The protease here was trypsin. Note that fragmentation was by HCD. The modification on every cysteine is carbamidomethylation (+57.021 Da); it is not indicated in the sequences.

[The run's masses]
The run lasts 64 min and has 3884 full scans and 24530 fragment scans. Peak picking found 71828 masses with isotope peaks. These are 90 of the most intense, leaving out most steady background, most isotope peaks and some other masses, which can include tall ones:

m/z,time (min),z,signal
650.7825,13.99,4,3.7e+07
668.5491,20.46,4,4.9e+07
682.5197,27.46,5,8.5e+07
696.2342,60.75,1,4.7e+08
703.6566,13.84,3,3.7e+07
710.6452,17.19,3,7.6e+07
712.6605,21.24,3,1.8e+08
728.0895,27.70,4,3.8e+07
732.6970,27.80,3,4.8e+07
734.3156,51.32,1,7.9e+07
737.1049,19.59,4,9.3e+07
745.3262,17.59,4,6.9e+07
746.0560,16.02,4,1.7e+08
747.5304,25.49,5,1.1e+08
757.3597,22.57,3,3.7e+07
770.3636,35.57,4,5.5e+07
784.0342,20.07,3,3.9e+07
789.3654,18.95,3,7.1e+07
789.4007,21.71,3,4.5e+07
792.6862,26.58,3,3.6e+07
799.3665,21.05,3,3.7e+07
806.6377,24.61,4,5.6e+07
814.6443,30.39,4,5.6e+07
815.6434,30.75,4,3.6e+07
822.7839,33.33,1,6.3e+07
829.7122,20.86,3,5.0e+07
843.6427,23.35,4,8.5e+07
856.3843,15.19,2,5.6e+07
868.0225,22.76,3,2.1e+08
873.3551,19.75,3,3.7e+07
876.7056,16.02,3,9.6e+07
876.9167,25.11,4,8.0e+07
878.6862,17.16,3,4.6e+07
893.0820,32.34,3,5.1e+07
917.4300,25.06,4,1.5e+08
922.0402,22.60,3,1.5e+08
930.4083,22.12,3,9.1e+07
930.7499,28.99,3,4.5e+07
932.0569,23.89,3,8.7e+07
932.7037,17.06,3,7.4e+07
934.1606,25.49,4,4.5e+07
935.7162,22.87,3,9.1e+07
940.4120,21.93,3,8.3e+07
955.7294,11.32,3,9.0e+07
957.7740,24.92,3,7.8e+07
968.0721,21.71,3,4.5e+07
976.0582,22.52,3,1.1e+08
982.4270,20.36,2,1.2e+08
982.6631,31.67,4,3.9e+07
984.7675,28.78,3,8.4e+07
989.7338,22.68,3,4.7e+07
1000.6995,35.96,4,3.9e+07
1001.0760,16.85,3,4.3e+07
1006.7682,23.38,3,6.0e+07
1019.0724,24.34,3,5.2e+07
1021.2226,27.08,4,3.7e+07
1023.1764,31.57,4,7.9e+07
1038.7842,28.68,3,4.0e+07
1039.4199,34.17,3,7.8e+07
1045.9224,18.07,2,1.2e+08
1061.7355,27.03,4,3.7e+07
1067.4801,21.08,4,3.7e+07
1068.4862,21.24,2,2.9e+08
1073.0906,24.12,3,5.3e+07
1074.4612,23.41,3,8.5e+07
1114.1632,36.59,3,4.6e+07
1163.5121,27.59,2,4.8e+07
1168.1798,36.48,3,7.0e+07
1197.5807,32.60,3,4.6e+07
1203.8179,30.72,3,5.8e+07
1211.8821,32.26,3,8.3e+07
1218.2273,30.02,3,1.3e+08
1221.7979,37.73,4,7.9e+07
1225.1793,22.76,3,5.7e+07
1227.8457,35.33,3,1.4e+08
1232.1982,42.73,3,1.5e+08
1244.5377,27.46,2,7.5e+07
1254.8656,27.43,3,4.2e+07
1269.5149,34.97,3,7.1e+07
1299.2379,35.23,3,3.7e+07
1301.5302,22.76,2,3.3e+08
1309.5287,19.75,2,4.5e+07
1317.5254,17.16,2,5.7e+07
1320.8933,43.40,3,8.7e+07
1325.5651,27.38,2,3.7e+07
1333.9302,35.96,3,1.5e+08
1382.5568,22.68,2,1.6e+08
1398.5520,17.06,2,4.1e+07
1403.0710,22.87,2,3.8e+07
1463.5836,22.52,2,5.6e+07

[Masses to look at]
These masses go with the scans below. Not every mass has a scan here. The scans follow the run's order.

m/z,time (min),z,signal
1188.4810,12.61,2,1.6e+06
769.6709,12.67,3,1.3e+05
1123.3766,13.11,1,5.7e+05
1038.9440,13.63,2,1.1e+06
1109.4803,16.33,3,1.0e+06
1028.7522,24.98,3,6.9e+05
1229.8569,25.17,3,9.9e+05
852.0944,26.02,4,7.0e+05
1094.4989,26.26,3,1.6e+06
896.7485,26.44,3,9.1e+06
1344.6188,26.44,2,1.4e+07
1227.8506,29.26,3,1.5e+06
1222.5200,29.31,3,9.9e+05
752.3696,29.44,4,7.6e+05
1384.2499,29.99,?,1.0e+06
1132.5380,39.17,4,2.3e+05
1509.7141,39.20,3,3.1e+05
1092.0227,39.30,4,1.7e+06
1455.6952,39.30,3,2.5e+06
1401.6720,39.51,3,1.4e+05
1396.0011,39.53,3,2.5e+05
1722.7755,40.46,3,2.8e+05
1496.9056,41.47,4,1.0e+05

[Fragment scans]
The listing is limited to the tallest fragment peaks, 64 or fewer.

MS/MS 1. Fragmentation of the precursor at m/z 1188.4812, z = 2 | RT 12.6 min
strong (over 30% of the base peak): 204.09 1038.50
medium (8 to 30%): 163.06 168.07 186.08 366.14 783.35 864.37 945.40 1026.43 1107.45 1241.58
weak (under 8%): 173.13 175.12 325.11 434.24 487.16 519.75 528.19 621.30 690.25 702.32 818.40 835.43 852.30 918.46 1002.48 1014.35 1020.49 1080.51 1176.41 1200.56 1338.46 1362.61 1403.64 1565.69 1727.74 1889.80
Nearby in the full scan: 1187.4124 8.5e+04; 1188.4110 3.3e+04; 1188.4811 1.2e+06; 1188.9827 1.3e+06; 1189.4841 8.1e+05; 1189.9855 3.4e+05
Matches: {"SLSN[+1540.5285]STAR": 0.90}
Fragment matches:
HexNAc-2H2O	168.07
a2	173.13
y1	175.12
HexNAc-H2O	186.08
HexNAc	204.09
HexHexNAc	366.14
y4	434.24
Y1++	519.75
Hex2HexNAc	528.19
Y2++	621.30
Y3++	702.32
Y4++	783.35
Y0	835.43
Y5++	864.37
Y1	1038.50
Y2	1241.58
Y3	1403.64
Y4	1565.69
Y5	1727.74

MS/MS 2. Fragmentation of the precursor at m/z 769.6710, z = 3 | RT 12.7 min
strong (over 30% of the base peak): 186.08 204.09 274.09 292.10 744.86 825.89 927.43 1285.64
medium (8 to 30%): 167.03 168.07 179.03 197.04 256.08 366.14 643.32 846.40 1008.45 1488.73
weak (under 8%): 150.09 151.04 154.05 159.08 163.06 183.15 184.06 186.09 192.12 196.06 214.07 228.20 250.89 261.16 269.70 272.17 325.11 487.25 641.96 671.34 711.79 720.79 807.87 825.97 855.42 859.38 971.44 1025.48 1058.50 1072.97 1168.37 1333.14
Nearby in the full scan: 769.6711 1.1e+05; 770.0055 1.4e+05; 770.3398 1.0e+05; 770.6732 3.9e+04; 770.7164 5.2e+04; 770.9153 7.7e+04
Matches: {"ASGSKPSPSPENK and O-linked sugar of composition HexNAc2Hex2NeuAc1 (+1021.360 Da), position not fixed by the fragments": 0.90}
Fragment matches:
b2	159.08
HexNAc-2H2O	168.07
HexNAc-H2O	186.08
HexNAc	204.09
y2	261.16
NeuAc-H2O	274.09
NeuAc	292.10
HexHexNAc	366.14
y4	487.25
Y0++	643.32
y6	671.34
Y1++	744.86
y8	855.42
b11-NH3	1008.45
Y0	1285.64
Y1	1488.73

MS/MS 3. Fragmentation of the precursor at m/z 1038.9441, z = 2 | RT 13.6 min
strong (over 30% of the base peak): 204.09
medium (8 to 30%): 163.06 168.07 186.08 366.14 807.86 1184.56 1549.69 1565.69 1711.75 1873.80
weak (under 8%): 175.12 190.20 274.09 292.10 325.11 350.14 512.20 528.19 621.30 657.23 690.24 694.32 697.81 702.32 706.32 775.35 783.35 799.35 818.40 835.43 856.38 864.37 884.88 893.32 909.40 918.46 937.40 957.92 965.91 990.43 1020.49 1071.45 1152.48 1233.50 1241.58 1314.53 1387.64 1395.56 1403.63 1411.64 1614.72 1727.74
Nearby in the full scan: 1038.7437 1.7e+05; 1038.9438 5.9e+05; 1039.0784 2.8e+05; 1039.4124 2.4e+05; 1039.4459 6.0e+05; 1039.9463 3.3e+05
Matches: not identified

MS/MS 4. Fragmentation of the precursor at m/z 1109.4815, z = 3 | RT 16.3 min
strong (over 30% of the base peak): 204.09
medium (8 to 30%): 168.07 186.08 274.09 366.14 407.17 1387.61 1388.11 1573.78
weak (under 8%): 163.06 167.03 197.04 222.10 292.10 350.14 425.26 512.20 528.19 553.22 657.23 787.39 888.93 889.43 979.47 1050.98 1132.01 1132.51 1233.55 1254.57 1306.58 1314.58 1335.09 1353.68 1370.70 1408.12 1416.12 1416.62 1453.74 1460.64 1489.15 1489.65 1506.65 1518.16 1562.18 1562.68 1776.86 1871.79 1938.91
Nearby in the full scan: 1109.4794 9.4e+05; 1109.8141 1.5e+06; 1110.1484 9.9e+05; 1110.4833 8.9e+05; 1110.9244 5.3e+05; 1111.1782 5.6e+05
Matches: unidentified

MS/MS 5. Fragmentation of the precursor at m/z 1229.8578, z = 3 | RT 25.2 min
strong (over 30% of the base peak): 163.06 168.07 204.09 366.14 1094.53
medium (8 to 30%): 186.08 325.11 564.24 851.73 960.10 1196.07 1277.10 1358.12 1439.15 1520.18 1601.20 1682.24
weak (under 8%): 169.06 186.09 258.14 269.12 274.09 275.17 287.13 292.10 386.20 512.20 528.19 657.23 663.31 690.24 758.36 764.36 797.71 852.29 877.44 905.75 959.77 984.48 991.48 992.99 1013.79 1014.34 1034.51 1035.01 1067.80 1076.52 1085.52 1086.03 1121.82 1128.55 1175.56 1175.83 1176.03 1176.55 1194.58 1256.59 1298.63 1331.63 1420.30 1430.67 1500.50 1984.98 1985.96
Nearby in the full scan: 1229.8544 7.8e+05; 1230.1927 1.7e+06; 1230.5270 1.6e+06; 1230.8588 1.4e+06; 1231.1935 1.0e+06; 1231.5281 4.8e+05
Matches: {"GQTAESLAVHNITVCEQK plus an N-glycan near 1703 Da; its composition is open": 0.90}
Fragment matches:
HexNAc-2H2O	168.07
b2-NH3	169.06
HexNAc-H2O	186.08
b2	186.09
HexNAc	204.09
y2-NH3	258.14
b3-H2O	269.12
y2	275.17
b3	287.13
HexHexNAc	366.14
y3-H2O	386.20
Hex2HexNAc	528.19
y4	564.24
y5	663.31
b8	758.36
y6	764.36
Y2+++	797.71
Y3+++	851.73
y7	877.44
Y4+++	905.75
Y5+++	959.77
Y5+++ isotope	960.10
y8	991.48
Y0++	992.99
Y1++	1094.53
y9	1128.55
Y2++	1196.07
Y3++	1277.10
Y4++	1358.12
Y5++	1439.15
Y0	1984.98

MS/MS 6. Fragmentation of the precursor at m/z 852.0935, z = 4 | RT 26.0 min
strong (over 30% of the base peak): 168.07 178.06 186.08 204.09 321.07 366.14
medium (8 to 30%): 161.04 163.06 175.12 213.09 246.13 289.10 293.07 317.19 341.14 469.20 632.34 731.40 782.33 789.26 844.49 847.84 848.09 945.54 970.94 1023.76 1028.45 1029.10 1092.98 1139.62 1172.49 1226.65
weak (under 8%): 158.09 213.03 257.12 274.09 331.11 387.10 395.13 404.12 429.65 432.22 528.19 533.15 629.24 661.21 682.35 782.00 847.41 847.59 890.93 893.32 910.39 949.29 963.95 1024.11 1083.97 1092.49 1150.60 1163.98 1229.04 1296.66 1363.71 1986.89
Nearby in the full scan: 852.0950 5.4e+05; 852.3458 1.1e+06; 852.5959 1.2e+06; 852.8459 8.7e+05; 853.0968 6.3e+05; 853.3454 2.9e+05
Matches: {"CCPDQQCICQDCCQEHSGHTIVSLDAAR": 0.99}
Fragment matches:
y1-NH3	158.09
y1	175.12
PD internal	213.09
QQ internal	257.12
QC internal	289.10
a2	293.07
y3	317.19
b2	321.07
PDQ internal	341.14
CQD internal	404.12
y4	432.22
PDQQ internal	469.20
b4	533.15
PDQQC internal	629.24
y6	632.34
b5	661.21
y13++	682.35
y7	731.40
y20+++	782.00
y20+++ isotope	782.33
b6	789.26
y8	844.49
precursor-H2O++++	847.59
precursor-NH3++++	847.84
precursor-NH3++++ isotope	848.09
y16++	890.93
y9	945.54
b7	949.29
y17++	970.94
y18++	1028.45
y26+++	1029.10
y19-NH3++	1083.97
y19++	1092.49
y19++ isotope	1092.98
y11	1139.62
y20-NH3++	1163.98
y20++	1172.49
y12	1226.65
y21++	1229.04
y13	1363.71

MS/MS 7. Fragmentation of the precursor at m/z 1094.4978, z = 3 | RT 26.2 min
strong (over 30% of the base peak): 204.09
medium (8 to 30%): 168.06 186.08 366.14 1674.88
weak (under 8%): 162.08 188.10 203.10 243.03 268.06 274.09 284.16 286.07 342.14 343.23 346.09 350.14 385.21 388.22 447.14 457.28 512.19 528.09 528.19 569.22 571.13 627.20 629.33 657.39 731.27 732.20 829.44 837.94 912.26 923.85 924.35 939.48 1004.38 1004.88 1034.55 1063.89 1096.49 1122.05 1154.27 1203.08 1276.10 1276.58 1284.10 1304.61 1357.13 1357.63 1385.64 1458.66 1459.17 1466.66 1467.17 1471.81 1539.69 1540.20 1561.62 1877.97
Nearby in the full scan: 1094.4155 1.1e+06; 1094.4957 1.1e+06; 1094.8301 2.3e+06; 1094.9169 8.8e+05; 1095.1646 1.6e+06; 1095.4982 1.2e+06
Matches: {"LSQGN[+1809.6661]TTLSINPVK": 0.90}
Fragment matches:
HexNAc-2H2O	168.06
HexNAc-H2O	186.08
TT internal	203.10
HexNAc	204.09
y3	343.23
HexHexNAc	366.14
y4	457.28
HexHexNAcFuc	512.19
Hex2HexNAc	528.19
y6	657.39
Y1++	837.94
Y2++	939.48
Y0	1471.81
Y1	1674.88
Y2	1877.97

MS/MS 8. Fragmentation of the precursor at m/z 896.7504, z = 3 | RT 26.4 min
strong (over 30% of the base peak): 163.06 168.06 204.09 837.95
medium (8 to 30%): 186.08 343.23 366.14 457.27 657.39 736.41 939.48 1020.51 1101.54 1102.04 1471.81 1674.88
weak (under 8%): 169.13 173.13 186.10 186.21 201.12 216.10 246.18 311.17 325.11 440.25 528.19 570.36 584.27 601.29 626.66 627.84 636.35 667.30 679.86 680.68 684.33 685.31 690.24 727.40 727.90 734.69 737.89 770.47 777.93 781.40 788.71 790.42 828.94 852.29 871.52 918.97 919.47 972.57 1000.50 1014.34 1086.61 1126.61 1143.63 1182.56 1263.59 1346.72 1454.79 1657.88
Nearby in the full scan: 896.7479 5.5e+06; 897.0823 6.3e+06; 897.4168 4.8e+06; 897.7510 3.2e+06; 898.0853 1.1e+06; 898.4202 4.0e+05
Matches: {"LSQGN[+1216.4229]TTLSINPVK": 0.90}
Fragment matches:
HexNAc-2H2O	168.06
a2	173.13
HexNAc-H2O	186.08
b2	201.12
HexNAc	204.09
SQ internal	216.10
y2	246.18
b3-H2O	311.17
y3	343.23
HexHexNAc	366.14
y4-NH3	440.25
y4	457.27
Hex2HexNAc	528.19
y5	570.36
b6-NH3	584.27
b6	601.29
Y2+++	626.66
y12-NH3++	627.84
y12++	636.35
y6	657.39
y13++	679.86
Y3+++	680.68
b7-H2O	684.33
b7-NH3	685.31
Y4+++	734.69
Y0++	736.41
y7	770.47
Y5+++	788.71
Y1++	837.95
y8	871.52
Y2++	939.48
y9	972.57
Y3++	1020.51
y10	1086.61
Y4++	1101.54
Y4++ isotope	1102.04
y11-NH3	1126.61
y11	1143.63
Y5++	1182.56
Y0	1471.81
Y1	1674.88

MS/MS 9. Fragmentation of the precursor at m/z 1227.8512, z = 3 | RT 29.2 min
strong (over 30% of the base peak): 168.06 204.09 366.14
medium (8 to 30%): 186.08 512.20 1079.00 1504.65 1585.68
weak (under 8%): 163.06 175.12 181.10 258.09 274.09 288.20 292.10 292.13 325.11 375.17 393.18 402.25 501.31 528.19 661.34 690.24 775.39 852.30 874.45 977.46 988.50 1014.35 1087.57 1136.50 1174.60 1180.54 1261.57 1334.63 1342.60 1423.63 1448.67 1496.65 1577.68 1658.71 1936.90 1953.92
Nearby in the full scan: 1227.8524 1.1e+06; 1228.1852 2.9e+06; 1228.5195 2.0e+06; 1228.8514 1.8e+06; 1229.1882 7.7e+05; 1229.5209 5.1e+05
Matches: {"YQTLNCSVNVNCVNIR with an N-glycan of about 1728 Da, composition not settled": 0.90}
Fragment matches:
HexNAc-2H2O	168.06
y1	175.12
HexNAc-H2O	186.08
HexNAc	204.09
y2	288.20
b2	292.13
HexHexNAc	366.14
b3-H2O	375.17
b3	393.18
y3	402.25
y4	501.31
HexHexNAcFuc	512.20
Hex2HexNAc	528.19
y5	661.34
y6	775.39
y7	874.45
Y0++	977.46
y8	988.50
Y1++	1079.00
y9	1087.57
y10	1174.60
Y2++	1180.54
Y3++	1261.57
y11	1334.63
Y4++	1342.60
Y5++	1423.63
y12	1448.67
Y0	1953.92

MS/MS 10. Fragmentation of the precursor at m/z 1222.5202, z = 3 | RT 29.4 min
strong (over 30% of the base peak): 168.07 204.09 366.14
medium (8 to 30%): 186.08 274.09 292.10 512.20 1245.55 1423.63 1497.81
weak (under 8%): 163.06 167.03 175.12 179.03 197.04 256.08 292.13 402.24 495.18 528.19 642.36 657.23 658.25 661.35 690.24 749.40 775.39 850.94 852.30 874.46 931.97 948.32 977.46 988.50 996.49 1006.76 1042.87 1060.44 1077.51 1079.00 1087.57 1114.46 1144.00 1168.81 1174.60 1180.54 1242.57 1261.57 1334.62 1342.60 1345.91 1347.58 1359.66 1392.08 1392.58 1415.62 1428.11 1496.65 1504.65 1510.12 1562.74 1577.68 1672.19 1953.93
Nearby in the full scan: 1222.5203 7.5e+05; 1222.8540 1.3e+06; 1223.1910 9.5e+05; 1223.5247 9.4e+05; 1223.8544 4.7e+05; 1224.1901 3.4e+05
Matches: {"YQTLNCSVNVNCVNIR plus an N-glycan near 1712 Da; its composition is open": 0.90}
Fragment matches:
HexNAc-2H2O	168.07
y1	175.12
HexNAc-H2O	186.08
HexNAc	204.09
b2	292.13
HexHexNAc	366.14
y3	402.24
HexHexNAcFuc	512.20
Hex2HexNAc	528.19
y5	661.35
y6	775.39
y7	874.46
Y0++	977.46
y8	988.50
Y1++	1079.00
y9	1087.57
y10	1174.60
Y2++	1180.54
Y3++	1261.57
y11	1334.62
Y4++	1342.60
Y5++	1423.63
Y0	1953.93

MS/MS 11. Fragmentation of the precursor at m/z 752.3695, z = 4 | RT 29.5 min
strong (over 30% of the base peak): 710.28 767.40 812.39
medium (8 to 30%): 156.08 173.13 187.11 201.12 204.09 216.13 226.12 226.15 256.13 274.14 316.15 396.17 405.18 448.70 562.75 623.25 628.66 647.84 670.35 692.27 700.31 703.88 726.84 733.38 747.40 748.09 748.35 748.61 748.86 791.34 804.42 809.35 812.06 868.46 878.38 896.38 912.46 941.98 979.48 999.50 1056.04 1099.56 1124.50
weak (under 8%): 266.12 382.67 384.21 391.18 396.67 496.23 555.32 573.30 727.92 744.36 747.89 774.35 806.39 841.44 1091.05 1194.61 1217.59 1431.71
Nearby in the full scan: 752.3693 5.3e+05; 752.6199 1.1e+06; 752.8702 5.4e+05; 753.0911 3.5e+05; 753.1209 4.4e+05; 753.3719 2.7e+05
Matches: {"GAHGEGNSVSLDFQNSLVSKPDPPPSQNK": 0.99}
Fragment matches:
SL-CO internal	173.13
SV internal	187.11
SL internal	201.12
SK internal	216.13
KP internal	226.15
SVS-H2O internal	256.13
b3	266.12
SVS internal	274.14
SLD internal	316.15
y7++	384.21
b9-H2O++	396.17
b9-NH3++	396.67
b9++	405.18
b10++	448.70
b11-H2O++	496.23
b12++	562.75
y5	573.30
b7	623.25
y6	670.35
b8-H2O	692.27
b14++	700.31
y13++	703.88
b8	710.28
y20+++	733.38
y14++	747.40
y7	767.40
b9-H2O	791.34
y15++	804.42
b9	809.35
b24+++	812.06
b24+++ isotope	812.39
y16++	868.46
b10-H2O	878.38
b10	896.38
y17++	941.98
y9	979.48
y18++	999.50
y19++	1056.04
y20-NH3++	1091.05
y20++	1099.56
b12	1124.50
y11	1194.61
b24++	1217.59

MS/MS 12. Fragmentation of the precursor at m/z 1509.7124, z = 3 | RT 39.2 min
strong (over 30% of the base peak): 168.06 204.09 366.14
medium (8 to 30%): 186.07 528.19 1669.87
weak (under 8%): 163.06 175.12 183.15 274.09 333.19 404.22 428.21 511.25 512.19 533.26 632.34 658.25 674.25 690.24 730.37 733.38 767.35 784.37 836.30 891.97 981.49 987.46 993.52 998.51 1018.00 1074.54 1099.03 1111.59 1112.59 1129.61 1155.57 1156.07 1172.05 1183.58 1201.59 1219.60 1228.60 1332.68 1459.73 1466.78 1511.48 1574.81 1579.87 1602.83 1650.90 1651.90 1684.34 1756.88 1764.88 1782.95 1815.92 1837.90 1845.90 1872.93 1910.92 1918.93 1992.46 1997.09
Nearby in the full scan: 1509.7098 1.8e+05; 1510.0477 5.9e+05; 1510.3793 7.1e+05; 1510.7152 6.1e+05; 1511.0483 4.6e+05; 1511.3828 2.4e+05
Matches: no reliable match

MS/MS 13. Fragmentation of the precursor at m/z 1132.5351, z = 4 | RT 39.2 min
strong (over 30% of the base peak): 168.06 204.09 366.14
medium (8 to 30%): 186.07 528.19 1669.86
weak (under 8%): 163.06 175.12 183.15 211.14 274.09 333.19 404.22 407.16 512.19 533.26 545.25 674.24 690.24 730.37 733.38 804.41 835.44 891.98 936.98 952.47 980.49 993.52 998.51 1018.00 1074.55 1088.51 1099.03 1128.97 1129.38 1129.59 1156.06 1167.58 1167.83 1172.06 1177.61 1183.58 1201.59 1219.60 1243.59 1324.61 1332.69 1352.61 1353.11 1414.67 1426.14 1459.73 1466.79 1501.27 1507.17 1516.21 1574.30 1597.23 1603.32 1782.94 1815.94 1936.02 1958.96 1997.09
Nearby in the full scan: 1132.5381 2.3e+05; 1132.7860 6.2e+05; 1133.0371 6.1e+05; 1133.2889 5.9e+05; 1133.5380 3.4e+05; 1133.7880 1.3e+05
Matches: unidentified

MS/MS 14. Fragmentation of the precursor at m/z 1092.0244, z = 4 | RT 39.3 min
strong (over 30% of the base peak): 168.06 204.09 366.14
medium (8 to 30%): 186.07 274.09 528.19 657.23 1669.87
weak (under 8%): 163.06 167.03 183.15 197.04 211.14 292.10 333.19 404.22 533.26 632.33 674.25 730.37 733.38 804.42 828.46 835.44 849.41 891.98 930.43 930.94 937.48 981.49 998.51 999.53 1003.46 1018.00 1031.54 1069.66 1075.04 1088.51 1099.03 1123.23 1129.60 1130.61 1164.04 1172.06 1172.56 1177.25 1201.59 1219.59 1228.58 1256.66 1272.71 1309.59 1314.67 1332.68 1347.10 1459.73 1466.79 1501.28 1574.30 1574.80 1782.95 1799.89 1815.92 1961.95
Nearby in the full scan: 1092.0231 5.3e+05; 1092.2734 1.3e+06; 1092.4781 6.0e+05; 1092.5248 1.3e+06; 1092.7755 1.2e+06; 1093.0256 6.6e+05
Matches: {"EANLTSSVTILPLPLQNATVEAGTR with an N-glycan of about 1769 Da, composition not settled, taking the precursor as the M+1 isotope peak": 0.90}
Fragment matches:
HexNAc-2H2O	168.06
LP-CO internal	183.15
HexNAc-H2O	186.07
HexNAc	204.09
LP internal	211.14
y3	333.19
HexHexNAc	366.14
y4	404.22
Hex2HexNAc	528.19
y5	533.26
y6	632.33
y7	733.38
y8	804.42
b10-H2O	998.51
b11	1129.60
b11 isotope	1130.61
y12	1256.66
y14	1466.79
Y2++	1501.28
Y2+Fuc++	1574.30
Y2+Fuc++ isotope	1574.80

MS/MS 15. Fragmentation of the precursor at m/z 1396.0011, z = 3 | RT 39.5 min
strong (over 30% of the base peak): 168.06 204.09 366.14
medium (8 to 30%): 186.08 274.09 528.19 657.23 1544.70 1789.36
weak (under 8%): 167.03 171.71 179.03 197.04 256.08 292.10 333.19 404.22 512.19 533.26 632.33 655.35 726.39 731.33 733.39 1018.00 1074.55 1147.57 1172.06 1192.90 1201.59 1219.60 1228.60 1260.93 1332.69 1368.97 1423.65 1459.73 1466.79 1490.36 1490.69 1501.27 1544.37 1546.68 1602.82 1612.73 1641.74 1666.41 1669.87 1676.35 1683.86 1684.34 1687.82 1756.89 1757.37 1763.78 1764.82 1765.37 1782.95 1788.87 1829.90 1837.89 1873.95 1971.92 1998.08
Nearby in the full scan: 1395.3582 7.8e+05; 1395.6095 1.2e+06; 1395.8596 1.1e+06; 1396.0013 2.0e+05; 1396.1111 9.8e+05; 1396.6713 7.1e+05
Matches: unidentified

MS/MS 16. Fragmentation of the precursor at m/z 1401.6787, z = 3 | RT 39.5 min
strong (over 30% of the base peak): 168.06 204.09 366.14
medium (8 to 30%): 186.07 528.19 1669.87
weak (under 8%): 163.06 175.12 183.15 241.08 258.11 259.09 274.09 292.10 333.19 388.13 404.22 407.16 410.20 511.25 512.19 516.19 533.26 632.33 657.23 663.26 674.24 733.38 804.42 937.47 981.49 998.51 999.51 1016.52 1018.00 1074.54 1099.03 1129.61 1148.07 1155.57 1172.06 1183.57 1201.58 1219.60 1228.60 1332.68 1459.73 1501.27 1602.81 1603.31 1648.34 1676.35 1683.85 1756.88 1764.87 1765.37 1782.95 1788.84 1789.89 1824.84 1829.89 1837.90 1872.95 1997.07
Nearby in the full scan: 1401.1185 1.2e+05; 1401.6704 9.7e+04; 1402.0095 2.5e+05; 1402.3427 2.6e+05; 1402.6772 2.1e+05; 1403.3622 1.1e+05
Matches: not identified

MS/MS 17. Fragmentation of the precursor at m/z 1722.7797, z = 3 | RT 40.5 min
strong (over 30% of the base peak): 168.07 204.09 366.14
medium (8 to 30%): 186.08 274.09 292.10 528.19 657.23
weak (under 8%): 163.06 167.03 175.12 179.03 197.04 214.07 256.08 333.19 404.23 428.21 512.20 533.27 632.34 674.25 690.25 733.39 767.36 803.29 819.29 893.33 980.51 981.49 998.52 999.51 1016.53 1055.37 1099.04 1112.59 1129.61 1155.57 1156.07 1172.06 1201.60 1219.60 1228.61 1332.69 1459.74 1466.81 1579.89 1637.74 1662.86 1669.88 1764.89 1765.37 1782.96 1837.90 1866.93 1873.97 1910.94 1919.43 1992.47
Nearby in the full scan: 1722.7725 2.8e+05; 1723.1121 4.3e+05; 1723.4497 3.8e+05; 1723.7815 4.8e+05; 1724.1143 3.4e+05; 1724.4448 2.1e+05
Matches: not identified

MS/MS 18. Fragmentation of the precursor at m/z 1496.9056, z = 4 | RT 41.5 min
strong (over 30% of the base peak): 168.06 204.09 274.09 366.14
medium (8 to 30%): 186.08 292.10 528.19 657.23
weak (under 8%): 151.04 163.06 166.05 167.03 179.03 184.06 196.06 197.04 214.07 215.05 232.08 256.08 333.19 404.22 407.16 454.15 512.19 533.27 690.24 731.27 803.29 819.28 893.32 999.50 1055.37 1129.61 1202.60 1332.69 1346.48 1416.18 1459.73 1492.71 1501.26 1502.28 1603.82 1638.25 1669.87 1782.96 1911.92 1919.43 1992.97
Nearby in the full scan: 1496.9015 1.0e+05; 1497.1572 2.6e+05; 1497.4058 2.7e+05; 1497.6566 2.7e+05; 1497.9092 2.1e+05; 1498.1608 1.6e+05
Matches: unassigned

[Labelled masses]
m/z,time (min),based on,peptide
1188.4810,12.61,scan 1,SLSN[+1540.5285]STAR
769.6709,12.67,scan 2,ASGSKPSPSPENK with O-linked sugar of composition HexNAc2Hex2NeuAc1 (+1021.360 Da); the site is not settled
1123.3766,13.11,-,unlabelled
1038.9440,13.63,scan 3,unlabelled
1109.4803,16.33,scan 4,unlabelled
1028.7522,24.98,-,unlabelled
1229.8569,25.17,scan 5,"GQTAESLAVHNITVCEQK with an N-glycan of about 1703 Da, composition not settled"
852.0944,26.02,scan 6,CCPDQQCICQDCCQEHSGHTIVSLDAAR
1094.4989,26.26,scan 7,LSQGN[+1809.6661]TTLSINPVK
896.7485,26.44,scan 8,LSQGN[+1216.4229]TTLSINPVK
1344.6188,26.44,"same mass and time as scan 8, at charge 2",LSQGN[+1216.4229]TTLSINPVK
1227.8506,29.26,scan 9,YQTLNCSVNVNCVNIR plus an N-glycan near 1728 Da; its composition is open
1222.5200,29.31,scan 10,YQTLNCSVNVNCVNIR carrying about 1712 Da of N-glycan of unsettled composition
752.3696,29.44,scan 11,GAHGEGNSVSLDFQNSLVSKPDPPPSQNK
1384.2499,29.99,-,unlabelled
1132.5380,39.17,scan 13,unlabelled
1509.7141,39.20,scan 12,unlabelled
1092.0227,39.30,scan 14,"EANLTSSVTILPLPLQNATVEAGTR, glycosylated (about 1769 Da of glycan, composition uncertain), taking the precursor as the M+1 isotope peak"
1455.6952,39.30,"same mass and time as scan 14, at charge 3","EANLTSSVTILPLPLQNATVEAGTR with an N-glycan of about 1769 Da, composition not settled, taking the precursor as the M+1 isotope peak"
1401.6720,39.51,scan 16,unlabelled
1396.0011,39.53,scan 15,unlabelled
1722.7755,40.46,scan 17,unlabelled
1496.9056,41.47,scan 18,unlabelled